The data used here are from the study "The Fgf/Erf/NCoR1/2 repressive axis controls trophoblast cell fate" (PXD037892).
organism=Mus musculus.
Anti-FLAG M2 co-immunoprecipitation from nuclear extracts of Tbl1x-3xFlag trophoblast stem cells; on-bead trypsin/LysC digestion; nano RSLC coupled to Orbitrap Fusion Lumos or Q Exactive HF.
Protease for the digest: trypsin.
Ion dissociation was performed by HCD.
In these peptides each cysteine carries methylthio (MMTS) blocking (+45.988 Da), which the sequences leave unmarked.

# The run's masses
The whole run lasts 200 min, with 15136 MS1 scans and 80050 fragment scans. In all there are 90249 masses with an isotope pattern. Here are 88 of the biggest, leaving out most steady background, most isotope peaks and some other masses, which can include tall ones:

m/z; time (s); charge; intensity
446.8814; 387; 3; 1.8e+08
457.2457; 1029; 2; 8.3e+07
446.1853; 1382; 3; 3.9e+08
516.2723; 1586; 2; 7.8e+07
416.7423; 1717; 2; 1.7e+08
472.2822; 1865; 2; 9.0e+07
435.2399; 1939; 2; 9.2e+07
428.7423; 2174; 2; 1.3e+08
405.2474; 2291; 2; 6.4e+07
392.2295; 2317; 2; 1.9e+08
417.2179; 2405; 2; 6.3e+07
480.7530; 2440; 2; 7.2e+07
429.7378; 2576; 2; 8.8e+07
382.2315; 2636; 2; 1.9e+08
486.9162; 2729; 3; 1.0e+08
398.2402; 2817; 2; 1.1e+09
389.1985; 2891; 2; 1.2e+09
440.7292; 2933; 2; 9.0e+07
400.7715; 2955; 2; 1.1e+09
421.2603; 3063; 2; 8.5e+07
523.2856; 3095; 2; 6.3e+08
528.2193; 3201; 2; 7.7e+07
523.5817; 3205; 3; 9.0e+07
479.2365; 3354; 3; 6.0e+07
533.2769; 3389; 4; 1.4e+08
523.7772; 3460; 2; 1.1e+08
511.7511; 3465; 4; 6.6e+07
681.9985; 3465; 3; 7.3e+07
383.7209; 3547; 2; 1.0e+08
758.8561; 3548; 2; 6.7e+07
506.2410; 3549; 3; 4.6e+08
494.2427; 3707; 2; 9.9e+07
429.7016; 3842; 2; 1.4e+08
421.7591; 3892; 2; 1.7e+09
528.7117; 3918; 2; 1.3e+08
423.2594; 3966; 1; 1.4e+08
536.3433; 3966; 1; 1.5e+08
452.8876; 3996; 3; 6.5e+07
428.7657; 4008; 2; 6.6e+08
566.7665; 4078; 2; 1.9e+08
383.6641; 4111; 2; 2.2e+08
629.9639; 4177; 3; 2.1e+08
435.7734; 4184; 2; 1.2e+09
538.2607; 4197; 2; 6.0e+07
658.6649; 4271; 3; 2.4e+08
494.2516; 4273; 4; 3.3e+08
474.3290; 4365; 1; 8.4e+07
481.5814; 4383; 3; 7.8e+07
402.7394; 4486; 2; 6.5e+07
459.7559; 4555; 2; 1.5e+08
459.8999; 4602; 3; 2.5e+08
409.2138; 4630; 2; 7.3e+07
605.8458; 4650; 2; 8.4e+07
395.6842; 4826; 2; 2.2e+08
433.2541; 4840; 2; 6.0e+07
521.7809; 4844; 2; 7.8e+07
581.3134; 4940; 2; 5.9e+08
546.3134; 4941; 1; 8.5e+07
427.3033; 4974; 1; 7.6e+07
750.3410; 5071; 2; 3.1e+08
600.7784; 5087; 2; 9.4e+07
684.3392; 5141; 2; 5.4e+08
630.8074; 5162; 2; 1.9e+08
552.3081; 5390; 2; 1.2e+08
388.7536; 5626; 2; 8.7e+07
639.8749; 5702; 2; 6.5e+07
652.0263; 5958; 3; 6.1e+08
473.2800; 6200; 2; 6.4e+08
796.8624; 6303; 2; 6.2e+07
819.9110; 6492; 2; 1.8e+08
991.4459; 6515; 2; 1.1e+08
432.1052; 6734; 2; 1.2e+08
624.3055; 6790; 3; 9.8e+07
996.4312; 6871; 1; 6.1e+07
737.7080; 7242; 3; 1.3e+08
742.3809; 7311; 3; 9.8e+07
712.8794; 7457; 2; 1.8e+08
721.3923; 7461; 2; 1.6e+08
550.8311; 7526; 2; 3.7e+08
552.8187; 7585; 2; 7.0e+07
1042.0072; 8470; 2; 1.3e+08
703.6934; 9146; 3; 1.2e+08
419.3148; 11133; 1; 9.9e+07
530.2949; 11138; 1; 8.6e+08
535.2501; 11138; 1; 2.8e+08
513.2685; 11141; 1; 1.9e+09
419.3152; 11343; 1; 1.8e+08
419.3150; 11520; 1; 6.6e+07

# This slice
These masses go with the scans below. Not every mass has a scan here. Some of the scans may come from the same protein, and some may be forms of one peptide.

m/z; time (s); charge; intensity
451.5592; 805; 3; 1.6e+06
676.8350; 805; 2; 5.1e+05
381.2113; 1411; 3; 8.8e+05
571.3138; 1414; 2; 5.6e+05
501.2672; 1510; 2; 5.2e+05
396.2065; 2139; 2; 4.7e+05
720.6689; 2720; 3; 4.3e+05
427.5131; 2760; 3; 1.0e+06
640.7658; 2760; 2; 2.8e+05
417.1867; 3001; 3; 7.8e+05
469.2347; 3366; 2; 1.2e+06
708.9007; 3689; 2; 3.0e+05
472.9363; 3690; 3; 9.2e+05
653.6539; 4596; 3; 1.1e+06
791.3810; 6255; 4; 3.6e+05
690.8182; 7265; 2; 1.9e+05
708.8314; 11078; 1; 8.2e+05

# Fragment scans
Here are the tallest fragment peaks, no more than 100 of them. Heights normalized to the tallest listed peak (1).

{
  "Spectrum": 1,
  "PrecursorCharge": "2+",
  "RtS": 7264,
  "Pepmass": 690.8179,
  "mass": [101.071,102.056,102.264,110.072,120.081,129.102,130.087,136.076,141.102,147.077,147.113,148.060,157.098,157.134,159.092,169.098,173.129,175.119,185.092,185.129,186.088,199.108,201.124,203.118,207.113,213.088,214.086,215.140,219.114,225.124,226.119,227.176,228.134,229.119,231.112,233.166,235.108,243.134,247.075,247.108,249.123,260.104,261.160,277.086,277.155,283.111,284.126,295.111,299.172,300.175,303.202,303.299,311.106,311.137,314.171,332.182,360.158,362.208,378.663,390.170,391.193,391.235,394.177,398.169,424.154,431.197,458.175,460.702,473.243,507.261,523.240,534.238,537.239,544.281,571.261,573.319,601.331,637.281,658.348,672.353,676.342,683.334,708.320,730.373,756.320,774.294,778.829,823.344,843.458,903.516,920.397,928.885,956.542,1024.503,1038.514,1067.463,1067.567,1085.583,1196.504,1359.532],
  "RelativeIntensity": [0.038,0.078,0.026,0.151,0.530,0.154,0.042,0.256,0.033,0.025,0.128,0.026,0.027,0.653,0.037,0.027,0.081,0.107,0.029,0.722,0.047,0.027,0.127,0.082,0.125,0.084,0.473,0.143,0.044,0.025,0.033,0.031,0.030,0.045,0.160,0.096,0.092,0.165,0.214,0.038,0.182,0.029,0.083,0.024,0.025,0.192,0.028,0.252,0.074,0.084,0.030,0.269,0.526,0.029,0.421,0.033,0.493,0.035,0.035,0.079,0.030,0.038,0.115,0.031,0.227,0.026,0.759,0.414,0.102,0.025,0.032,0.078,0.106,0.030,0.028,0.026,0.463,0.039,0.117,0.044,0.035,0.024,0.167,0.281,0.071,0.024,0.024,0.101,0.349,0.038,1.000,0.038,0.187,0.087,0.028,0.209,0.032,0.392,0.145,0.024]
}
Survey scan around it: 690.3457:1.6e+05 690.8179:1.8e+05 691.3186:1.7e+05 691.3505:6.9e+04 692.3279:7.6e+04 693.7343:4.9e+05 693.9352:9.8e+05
Peak annotations: {"E immonium": 102.056, "F immonium": 120.081, "y1-H2O": 129.102, "y1-NH3": 130.087, "y1": 147.113, "a2": 157.134, "b2": 185.129, "AGV internal": 228.134, "PDA internal": 284.126, "y3": 303.202, "b3": 314.171, "FPD internal": 360.158, "PDAN internal": 398.169, "y9^2": 460.702, "y5": 523.240, "y10^2": 534.238, "y6": 637.281, "y7": 708.320, "y8": 823.344, "y9": 920.397, "y10": 1067.463, "y11": 1196.504}
First choice: AIEFPDANCAGVK
Certainty: 0.99

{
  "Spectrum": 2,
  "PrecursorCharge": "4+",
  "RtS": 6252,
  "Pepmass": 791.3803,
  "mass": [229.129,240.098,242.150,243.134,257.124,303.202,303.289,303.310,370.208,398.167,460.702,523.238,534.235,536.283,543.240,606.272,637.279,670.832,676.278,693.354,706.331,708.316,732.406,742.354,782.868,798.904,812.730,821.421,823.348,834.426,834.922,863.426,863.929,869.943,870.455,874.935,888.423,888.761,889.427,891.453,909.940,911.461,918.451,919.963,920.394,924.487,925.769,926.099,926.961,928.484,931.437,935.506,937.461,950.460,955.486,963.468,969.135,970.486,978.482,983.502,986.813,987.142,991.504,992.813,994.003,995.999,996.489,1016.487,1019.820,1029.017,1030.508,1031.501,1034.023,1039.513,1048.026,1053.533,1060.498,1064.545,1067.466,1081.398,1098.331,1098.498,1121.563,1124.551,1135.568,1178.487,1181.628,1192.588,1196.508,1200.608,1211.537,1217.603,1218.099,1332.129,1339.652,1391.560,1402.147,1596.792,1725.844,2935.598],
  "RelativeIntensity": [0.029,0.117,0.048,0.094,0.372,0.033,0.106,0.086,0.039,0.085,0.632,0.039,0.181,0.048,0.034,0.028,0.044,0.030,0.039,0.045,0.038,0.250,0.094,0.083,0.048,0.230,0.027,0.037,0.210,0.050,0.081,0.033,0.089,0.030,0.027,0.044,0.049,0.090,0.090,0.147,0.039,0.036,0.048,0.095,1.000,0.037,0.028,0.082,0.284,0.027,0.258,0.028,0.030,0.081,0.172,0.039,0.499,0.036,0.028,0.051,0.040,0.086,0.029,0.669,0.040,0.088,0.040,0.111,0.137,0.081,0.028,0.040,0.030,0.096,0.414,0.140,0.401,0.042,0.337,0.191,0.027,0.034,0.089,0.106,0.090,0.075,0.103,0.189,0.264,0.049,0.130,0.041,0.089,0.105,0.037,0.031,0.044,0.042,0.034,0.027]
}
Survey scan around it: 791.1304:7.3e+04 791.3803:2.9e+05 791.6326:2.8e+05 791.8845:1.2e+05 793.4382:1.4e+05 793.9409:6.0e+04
Peak annotations: {"a3": 229.129, "b3-NH3": 240.098, "IE internal": 243.134, "b3": 257.124, "y3": 303.202, "b4": 370.208, "PDAN internal": 398.167, "y9^2": 460.702, "y5": 523.238, "y10^2": 534.235, "y6": 637.279, "y7": 708.316, "y8": 823.348, "b16^2": 834.426, "b16^2 iso1": 834.922, "y25^3": 888.423, "y25^3 iso1": 888.761, "b18-NH3^2": 918.451, "y9": 920.394, "b18^2": 926.961, "y26^3": 931.437, "y27^3": 969.135, "b19^2": 983.502, "y28^3": 992.813, "y29^3": 1016.487, "b20-NH3^2": 1039.513, "b20^2": 1048.026, "y20^2": 1060.498, "y10": 1067.466, "b21^2": 1121.563, "y21^2": 1124.551, "y11-H2O": 1178.487, "y11": 1196.508, "y23^2": 1217.603, "y23^2 iso1": 1218.099, "y25^2": 1332.129}
First choice: NAAIENDSVKPTRPSSNAIEFPDANCAGVK as its M+1 isotope
Certainty: 0.99

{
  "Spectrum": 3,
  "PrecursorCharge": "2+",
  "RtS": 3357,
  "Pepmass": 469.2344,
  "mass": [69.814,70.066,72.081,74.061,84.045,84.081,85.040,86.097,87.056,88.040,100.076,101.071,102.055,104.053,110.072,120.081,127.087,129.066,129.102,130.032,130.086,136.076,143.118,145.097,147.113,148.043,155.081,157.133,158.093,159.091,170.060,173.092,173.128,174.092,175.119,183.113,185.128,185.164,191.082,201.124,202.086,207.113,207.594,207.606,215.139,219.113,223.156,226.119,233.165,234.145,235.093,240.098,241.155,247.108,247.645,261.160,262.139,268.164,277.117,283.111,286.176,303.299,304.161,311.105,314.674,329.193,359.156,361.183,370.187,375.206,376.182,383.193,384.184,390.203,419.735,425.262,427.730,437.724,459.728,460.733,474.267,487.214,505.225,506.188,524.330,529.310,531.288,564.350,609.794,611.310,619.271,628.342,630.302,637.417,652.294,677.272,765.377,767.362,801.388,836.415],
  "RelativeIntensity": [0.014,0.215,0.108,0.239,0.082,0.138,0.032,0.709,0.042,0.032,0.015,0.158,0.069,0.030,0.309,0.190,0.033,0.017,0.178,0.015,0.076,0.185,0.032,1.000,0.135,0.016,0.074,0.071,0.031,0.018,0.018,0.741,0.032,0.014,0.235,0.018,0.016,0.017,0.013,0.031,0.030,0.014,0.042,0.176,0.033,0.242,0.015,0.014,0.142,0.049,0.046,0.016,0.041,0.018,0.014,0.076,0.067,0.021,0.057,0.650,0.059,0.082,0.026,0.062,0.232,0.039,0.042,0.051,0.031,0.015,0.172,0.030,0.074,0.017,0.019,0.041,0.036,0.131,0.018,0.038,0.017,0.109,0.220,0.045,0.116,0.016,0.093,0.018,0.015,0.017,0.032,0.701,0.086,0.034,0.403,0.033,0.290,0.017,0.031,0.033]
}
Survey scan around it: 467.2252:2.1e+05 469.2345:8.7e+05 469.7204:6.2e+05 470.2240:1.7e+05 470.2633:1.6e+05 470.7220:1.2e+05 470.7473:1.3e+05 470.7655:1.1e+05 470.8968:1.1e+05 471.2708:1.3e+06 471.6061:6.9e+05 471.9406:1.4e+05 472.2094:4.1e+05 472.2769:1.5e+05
Peak annotations: {"a1": 74.061, "E-H2O immonium": 84.045, "K-NH3 immonium": 84.081, "L/I immonium": 86.097, "N immonium": 87.056, "D immonium": 88.040, "E immonium": 102.055, "F immonium": 120.081, "y1-H2O": 129.102, "y1-NH3": 130.086, "a2": 145.097, "y1": 147.113, "b2-H2O": 155.081, "AL-CO internal": 157.133, "b2": 173.092, "AL internal": 185.128, "LF-CO internal": 233.165, "LF internal": 261.160, "y2": 262.139, "b3-H2O": 268.164, "FE internal": 277.117, "b3": 286.176, "y3-NH3": 359.156, "y3": 376.182, "y6^2": 383.193, "LFE internal": 390.203, "y4-H2O": 487.214, "y4": 505.225, "FEND internal": 506.188, "y5": 652.294, "y6": 765.377, "y7": 836.415}
First choice: TALFENDK
Certainty: 0.99

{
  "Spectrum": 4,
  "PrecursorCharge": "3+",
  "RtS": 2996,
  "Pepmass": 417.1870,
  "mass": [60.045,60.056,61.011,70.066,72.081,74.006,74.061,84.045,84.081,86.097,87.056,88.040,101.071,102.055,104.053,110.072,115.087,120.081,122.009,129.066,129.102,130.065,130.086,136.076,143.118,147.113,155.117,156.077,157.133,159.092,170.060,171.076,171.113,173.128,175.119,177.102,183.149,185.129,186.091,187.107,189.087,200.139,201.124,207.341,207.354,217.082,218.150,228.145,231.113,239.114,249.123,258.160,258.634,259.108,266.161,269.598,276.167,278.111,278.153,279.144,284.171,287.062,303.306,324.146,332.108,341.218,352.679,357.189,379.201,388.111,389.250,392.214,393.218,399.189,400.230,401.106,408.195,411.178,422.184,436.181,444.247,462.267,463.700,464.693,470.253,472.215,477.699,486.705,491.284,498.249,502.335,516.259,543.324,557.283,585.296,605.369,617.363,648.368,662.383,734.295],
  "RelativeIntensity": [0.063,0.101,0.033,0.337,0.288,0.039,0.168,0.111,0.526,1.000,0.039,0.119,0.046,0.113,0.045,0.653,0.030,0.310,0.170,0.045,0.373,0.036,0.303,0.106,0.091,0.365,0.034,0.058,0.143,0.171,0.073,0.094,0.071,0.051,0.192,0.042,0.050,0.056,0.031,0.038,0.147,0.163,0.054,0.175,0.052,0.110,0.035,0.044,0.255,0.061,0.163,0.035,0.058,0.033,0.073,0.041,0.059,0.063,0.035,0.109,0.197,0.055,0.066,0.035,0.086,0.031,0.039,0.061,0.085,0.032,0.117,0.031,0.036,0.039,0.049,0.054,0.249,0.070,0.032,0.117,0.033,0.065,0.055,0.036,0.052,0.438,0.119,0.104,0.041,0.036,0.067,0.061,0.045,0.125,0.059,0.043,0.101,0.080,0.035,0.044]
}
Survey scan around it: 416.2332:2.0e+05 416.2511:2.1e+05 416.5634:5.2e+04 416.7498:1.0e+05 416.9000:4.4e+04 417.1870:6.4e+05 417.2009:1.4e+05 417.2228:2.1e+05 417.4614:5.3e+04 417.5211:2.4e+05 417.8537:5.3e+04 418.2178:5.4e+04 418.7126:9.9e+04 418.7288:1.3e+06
Peak annotations: {"y1^2": 74.061, "E-H2O immonium": 84.045, "K-NH3 immonium": 84.081, "L/I immonium": 86.097, "D immonium": 88.040, "E immonium": 102.055, "M immonium": 104.053, "H immonium": 110.072, "y1-H2O": 129.102, "y1-NH3": 130.086, "y1": 147.113, "b2": 228.145, "y4^2": 258.634, "y2": 278.153, "b3": 357.189, "y3": 379.201, "CHT internal": 388.111, "b7^2": 436.181, "b4": 472.215, "b8-H2O^2": 477.699, "b8^2": 486.705, "y4-H2O": 498.249, "y4": 516.259, "b5": 585.296, "b6": 734.295}
First choice: RAEDLCHTMK
Certainty: 0.99
Likely co-fragmented peptide: TDDLITR, charge 2, m/z 417.22; its peaks: y1 175.119, b2 217.082, y2 276.167, b3 332.108, y3 389.250, y4 502.335, y5 617.363

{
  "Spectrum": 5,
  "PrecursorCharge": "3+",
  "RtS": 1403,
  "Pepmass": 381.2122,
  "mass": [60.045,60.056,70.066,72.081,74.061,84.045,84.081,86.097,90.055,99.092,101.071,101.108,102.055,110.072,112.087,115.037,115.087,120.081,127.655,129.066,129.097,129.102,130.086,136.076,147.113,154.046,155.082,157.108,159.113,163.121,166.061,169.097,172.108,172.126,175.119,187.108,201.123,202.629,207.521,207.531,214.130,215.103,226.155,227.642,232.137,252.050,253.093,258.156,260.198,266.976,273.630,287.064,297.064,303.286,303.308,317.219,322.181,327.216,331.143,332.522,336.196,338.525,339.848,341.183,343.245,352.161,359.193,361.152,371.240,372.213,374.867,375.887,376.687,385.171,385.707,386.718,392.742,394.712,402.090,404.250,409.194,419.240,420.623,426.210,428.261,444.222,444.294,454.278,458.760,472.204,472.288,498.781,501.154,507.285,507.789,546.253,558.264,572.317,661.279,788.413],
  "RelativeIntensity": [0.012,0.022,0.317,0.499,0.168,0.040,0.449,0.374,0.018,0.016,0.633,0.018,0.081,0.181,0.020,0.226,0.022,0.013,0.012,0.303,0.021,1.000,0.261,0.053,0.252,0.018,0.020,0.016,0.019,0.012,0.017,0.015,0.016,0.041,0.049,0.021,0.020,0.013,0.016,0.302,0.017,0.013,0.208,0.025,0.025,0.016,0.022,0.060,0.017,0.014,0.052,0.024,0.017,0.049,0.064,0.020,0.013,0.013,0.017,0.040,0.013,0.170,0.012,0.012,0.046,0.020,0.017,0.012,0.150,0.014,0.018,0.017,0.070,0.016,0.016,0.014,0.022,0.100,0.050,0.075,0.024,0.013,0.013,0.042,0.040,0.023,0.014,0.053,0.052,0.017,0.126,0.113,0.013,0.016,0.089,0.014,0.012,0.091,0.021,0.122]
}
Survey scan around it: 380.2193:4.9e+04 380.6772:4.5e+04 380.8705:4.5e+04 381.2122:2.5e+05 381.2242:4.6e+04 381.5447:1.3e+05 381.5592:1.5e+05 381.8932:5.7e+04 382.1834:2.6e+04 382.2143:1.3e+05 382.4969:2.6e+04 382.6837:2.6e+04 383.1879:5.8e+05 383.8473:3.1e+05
Peak annotations: {"S immonium": 60.045, "P immonium": 70.066, "y1^2": 74.061, "E-H2O immonium": 84.045, "K-NH3 immonium": 84.081, "L/I immonium": 86.097, "a2": 101.071, "K immonium": 101.108, "E immonium": 102.055, "b2": 129.066, "y1-H2O": 129.102, "y1-NH3": 130.086, "y1": 147.113, "y3^2": 159.113, "b4-NH3^2": 169.097, "y4^2": 202.629, "y2": 260.198, "y3": 317.219, "y10^3": 338.525, "PGTE internal": 385.171, "y8-H2O^2": 385.707, "y8^2": 394.712, "y4": 404.250, "y9^2": 458.760, "PGTES internal": 472.204, "y10^2": 507.285, "y8": 788.413}
First choice: GAPKPGTESGLK
Certainty: 0.99

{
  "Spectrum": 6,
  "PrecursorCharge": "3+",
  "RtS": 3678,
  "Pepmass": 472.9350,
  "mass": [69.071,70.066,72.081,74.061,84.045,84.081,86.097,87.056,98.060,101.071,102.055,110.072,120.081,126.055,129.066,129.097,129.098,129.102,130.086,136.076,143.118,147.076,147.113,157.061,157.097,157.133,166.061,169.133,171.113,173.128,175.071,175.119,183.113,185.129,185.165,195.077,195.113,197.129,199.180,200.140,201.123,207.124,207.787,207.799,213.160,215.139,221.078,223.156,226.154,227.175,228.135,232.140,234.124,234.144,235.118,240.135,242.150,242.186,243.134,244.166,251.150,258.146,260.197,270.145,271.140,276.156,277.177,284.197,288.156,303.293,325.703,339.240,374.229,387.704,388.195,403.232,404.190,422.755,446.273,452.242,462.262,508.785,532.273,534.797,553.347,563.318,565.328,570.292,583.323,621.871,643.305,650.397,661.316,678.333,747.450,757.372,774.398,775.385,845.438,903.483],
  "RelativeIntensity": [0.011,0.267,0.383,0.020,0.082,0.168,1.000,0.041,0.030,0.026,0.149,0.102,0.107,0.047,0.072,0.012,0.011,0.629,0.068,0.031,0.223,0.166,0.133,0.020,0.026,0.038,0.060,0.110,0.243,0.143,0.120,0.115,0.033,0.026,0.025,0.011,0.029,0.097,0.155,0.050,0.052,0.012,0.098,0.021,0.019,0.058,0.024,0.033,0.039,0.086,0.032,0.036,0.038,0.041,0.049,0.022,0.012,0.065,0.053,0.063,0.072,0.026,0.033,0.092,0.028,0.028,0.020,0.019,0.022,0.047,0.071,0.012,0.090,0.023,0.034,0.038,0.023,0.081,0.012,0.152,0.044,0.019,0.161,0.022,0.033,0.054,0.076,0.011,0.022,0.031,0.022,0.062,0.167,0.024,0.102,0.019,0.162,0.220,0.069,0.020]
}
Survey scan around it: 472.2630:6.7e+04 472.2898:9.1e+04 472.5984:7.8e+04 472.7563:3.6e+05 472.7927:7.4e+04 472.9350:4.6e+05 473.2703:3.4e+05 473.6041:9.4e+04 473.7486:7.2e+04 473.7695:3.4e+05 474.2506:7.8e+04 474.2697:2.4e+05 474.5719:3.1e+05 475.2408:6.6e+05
Peak annotations: {"P immonium": 70.066, "V immonium": 72.081, "y1^2": 74.061, "E-H2O immonium": 84.045, "K-NH3 immonium": 84.081, "L/I immonium": 86.097, "E immonium": 102.055, "y1-H2O": 129.102, "y1-NH3": 130.086, "a2": 147.076, "y1": 147.113, "b2-H2O": 157.061, "b2": 175.071, "y2-H2O": 258.146, "b3-H2O": 270.145, "y2": 276.156, "b3": 288.156, "IKP internal": 339.240, "y7^2": 388.195, "y8^2": 452.242, "y4": 462.262, "y9^2": 508.785, "y10^2": 565.328, "y11^2": 621.871, "y6": 678.333, "y7-H2O": 757.372, "y7": 775.385, "y8": 903.483}
First choice: SSILIKPSESVEK
Certainty: 0.99
Likely co-fragmented peptide: VALEEVER, charge 2, m/z 472.76; its peaks: b2 171.113, y1 175.119, b3 284.197, y3 403.232, y4 532.273, y5 661.316, y6 774.398, y7 845.438

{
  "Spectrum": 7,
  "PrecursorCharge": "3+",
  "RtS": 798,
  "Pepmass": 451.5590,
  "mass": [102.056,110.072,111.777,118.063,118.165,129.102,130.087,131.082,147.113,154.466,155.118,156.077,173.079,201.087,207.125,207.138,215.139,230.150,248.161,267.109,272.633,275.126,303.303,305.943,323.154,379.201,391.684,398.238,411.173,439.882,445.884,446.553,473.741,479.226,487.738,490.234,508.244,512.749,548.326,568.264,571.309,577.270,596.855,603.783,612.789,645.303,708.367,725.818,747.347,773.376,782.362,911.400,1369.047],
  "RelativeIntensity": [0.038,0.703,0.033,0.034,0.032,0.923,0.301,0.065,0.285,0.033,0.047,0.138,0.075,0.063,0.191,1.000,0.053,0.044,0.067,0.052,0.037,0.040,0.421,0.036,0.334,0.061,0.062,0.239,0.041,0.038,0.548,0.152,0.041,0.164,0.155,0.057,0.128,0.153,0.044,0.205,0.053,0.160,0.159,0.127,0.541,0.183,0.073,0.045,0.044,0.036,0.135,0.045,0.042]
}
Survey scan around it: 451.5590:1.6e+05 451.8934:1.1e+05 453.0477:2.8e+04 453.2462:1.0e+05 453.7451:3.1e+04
Peak annotations: {"E immonium": 102.056, "H immonium": 110.072, "y1-H2O": 129.102, "y1-NH3": 130.087, "y1": 147.113, "AE internal": 201.087, "y2-H2O": 230.150, "y2": 248.161, "EH internal": 267.109, "HH internal": 275.126, "y5^2": 323.154, "y3": 379.201, "y6^2": 391.684, "parent-NH3^3": 445.884, "b8-NH3^2": 479.226, "b8^2": 487.738, "y4-H2O": 490.234, "y4": 508.244, "y8^2": 512.749, "y9-H2O^2": 568.264, "b5": 571.309, "y9^2": 577.270, "b10^2": 603.783, "y10^2": 612.789, "y5": 645.303, "b6": 708.367, "y6": 782.362, "y7": 911.400}
First choice: KAEIEHHEMTK
Certainty: 0.99

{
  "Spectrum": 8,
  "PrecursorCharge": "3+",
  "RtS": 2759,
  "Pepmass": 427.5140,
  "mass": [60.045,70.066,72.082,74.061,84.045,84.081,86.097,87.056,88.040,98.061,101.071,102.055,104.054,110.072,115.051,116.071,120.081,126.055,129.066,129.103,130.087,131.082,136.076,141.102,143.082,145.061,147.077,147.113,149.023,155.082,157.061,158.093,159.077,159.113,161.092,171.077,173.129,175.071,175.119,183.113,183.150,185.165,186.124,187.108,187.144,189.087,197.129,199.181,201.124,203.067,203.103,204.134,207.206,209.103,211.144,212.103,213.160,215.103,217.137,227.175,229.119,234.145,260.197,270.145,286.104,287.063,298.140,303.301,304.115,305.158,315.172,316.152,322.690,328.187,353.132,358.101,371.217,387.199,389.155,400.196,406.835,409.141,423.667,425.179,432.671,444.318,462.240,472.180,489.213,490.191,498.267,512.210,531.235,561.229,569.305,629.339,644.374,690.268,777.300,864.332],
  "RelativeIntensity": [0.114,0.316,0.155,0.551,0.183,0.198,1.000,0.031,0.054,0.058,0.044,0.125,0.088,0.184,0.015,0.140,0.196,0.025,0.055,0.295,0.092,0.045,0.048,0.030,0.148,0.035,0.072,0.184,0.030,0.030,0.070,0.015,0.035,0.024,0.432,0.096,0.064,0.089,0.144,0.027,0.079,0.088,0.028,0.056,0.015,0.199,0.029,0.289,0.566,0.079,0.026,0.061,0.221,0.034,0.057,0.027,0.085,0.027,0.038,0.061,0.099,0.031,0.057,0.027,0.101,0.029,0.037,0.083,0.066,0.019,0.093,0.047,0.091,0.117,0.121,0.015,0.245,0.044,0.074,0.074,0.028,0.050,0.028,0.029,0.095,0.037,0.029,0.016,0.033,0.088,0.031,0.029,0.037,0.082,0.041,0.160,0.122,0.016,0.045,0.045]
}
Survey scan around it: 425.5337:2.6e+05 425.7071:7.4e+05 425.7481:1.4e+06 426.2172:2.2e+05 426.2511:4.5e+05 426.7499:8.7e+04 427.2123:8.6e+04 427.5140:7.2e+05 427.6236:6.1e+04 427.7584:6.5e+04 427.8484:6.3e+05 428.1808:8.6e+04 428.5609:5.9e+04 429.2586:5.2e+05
Peak annotations: {"S immonium": 60.045, "y1^2": 74.061, "E-H2O immonium": 84.045, "K-NH3 immonium": 84.081, "L/I immonium": 86.097, "D immonium": 88.040, "E immonium": 102.055, "H immonium": 110.072, "y1-H2O": 129.103, "y1-NH3": 130.087, "y1": 147.113, "a2": 161.092, "b2-H2O": 171.077, "y2-H2O": 186.124, "y2-NH3": 187.108, "b2": 189.087, "y2": 204.134, "b3-H2O": 286.104, "SDL-H2O internal": 298.140, "b3": 304.115, "SDL internal": 316.152, "y3": 353.132, "AHC internal": 358.101, "y7^2": 389.155, "y8-H2O^2": 423.667, "SEAH internal": 425.179, "y8^2": 432.671, "y4-H2O": 472.180, "y9^2": 489.213, "y4": 490.191, "y5": 561.229, "y6": 690.268, "y7": 777.300, "y8": 864.332}
First choice: TSDLSSEAHCGK
Certainty: 0.99

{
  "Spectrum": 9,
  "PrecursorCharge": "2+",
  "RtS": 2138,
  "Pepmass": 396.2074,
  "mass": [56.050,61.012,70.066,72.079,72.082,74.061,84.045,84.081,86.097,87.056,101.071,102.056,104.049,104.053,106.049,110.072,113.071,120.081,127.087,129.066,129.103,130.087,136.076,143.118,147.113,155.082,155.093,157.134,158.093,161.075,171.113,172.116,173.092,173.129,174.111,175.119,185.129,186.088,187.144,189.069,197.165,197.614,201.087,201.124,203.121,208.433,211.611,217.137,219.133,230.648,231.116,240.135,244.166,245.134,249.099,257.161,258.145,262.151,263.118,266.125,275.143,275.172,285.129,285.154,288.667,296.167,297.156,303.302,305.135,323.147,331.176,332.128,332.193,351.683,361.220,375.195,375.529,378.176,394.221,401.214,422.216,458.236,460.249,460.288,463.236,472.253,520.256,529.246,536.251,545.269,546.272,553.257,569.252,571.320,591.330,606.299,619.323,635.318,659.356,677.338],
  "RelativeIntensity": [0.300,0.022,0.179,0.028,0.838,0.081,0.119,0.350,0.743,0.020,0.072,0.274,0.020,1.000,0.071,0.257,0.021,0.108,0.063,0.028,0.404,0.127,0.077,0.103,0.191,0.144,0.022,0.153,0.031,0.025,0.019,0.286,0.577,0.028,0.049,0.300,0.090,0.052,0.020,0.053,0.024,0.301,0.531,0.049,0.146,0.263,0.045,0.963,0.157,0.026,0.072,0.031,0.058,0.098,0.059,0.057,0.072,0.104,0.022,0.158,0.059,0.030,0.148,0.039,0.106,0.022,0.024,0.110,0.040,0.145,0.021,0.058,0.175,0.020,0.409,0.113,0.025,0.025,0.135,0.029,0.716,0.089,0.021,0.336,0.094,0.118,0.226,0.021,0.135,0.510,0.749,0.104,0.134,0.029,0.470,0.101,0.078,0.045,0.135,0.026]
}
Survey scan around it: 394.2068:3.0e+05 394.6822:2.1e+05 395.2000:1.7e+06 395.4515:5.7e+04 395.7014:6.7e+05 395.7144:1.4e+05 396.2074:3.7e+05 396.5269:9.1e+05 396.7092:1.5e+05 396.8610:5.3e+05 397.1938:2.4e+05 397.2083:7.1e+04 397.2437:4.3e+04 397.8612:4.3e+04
Peak annotations: {"V immonium": 72.082, "E-H2O immonium": 84.045, "E immonium": 102.056, "M immonium": 104.053, "y1-NH3": 158.093, "a2": 173.092, "y1": 175.119, "b2": 201.087, "y4^2": 230.648, "y2": 262.151, "y5^2": 296.167, "b3": 332.128, "y6-H2O^2": 351.683, "y3": 361.220, "y4": 460.288, "y5": 591.330}
First choice: AEMVVSR
Certainty: 0.95

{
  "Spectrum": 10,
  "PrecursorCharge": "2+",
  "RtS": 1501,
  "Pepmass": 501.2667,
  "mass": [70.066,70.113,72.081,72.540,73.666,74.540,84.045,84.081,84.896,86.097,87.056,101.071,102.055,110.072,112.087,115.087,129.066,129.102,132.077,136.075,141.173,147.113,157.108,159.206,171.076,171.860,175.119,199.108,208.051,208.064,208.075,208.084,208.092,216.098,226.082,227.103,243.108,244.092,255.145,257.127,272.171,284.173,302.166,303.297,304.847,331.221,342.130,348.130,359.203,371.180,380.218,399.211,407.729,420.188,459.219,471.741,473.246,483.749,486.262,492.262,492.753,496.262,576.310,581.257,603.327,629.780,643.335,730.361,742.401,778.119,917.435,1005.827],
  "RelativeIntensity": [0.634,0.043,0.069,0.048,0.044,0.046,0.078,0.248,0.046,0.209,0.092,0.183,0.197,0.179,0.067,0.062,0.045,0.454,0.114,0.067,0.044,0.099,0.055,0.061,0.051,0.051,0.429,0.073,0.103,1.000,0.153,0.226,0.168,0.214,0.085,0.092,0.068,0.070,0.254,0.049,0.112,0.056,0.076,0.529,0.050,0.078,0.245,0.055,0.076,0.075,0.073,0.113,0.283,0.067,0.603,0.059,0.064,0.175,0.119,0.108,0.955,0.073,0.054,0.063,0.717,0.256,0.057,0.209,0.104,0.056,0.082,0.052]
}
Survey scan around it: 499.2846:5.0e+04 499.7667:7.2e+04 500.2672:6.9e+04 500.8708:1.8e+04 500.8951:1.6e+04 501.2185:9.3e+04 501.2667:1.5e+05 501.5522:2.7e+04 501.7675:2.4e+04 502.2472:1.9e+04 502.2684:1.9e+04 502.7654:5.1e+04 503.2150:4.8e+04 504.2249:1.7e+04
Peak annotations: {"P immonium": 70.066, "Q-NH3 immonium": 84.045, "a1": 87.056, "Q immonium": 101.071, "R-NH3 immonium": 112.087, "y1-H2O": 157.108, "y1": 175.119, "b2-NH3": 226.082, "b2": 243.108, "y2-NH3": 255.145, "y2": 272.171, "y5^2": 302.166, "y3": 359.203, "y6^2": 380.218, "b3": 399.211, "parent-H2O^2": 492.262, "parent-NH3^2": 492.753, "b4": 496.262, "y5": 603.327, "b5": 643.335, "b6": 730.361, "y6-NH3": 742.401}
First choice: NQRPFSPR
Certainty: 0.99

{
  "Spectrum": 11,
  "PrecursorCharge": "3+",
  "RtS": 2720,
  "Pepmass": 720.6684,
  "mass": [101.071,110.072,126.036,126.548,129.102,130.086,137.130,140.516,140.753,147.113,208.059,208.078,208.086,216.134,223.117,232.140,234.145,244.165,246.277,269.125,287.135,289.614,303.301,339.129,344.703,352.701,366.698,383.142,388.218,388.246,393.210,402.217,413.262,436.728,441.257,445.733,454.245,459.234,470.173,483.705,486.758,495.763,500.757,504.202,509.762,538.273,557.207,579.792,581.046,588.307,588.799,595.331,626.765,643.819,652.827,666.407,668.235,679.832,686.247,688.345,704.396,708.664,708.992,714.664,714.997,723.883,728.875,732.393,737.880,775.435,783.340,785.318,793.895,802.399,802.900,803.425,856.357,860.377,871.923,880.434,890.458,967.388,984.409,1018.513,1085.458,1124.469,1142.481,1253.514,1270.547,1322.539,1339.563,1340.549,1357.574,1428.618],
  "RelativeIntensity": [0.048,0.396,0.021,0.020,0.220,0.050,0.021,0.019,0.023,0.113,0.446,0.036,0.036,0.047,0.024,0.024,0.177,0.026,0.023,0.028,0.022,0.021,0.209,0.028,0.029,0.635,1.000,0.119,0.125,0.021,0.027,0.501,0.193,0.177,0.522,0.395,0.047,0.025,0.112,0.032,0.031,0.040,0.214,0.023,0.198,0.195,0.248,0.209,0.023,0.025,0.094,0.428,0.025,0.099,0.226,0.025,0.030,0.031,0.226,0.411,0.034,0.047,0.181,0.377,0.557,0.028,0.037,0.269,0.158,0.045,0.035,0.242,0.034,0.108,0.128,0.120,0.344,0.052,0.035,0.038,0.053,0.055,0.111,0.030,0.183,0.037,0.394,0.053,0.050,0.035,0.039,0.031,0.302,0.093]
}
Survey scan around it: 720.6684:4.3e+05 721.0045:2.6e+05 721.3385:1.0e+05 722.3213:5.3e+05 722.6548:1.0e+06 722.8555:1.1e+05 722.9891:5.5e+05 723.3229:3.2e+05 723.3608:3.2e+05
Peak annotations: {"Q immonium": 101.071, "H immonium": 110.072, "y1-H2O": 129.102, "y1-NH3": 130.086, "y1": 147.113, "y2-H2O": 216.134, "y2": 234.145, "ASQ-H2O internal": 269.125, "ASQ internal": 287.135, "b7^2": 366.698, "y3": 383.142, "b8-H2O^2": 393.210, "b8^2": 402.217, "a4": 413.262, "b9-H2O^2": 436.728, "b4": 441.257, "b9^2": 445.733, "y4": 470.173, "y9-H2O^2": 483.705, "b10-H2O^2": 500.757, "b10^2": 509.762, "b11^2": 538.273, "y5": 557.207, "b12-H2O^2": 579.792, "b12^2": 588.799, "b6": 595.331, "y12-H2O^2": 626.765, "b13-H2O^2": 643.819, "b13^2": 652.827, "y6-H2O": 668.235, "b14-NH3^2": 679.832, "y6": 686.247, "b14^2": 688.345, "a7": 704.396, "parent-H2O^3": 714.664, "parent-NH3^3": 714.997, "b15-H2O^2": 728.875, "b7": 732.393, "b15^2": 737.880, "a8": 775.435, "y15^2": 783.340, "y7": 785.318, "b16-NH3^2": 793.895, "b16^2": 802.399, "b16^2 iso1": 802.900, "b8": 803.425, "y8": 856.357, "y17^2": 860.377, "b18-H2O^2": 880.434, "b9": 890.458, "y9-NH3": 967.388, "y9": 984.409, "b10": 1018.513, "y10": 1085.458, "y11-H2O": 1124.469, "y11": 1142.481, "y12-NH3": 1253.514, "y12": 1270.547, "y13-H2O": 1339.563, "y13-NH3": 1340.549, "y13": 1357.574, "y14": 1428.618}
First choice: RGQVPGHASQGTQAVESSCSK
Certainty: 0.99

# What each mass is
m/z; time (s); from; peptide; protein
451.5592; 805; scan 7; KAEIEHHEMTK; Pbrm1
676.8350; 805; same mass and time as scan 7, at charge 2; KAEIEHHEMTK; Pbrm1
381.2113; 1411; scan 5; GAPKPGTESGLK; Luzp1
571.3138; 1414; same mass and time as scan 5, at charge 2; GAPKPGTESGLK; Luzp1
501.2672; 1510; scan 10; NQRPFSPR; Luzp1
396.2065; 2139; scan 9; AEMVVSR; Luzp1
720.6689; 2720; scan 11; RGQVPGHASQGTQAVESSCSK; Luzp1
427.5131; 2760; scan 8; TSDLSSEAHCGK; Luzp1
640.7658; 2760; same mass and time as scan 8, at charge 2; TSDLSSEAHCGK; Luzp1
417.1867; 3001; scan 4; RAEDLCHTMK; Luzp1
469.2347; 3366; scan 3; TALFENDK; Luzp1
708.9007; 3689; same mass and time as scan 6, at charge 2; SSILIKPSESVEK; Luzp1
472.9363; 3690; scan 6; SSILIKPSESVEK; Luzp1
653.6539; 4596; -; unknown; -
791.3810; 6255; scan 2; NAAIENDSVKPTRPSSNAIEFPDANCAGVK as its M+1 isotope; Luzp1
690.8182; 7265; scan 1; AIEFPDANCAGVK; Luzp1
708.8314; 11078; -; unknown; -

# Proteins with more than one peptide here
- Scans 1, 2, 3, 4, 5, 6, 8, 9, 10 and 11: 10 peptides of Leucine zipper protein 1 (Luzp1, Q8R4U7). These scans cover residues 84-93, 491-502, 531-563, 703-748 and 871-890 of its 1068 residues.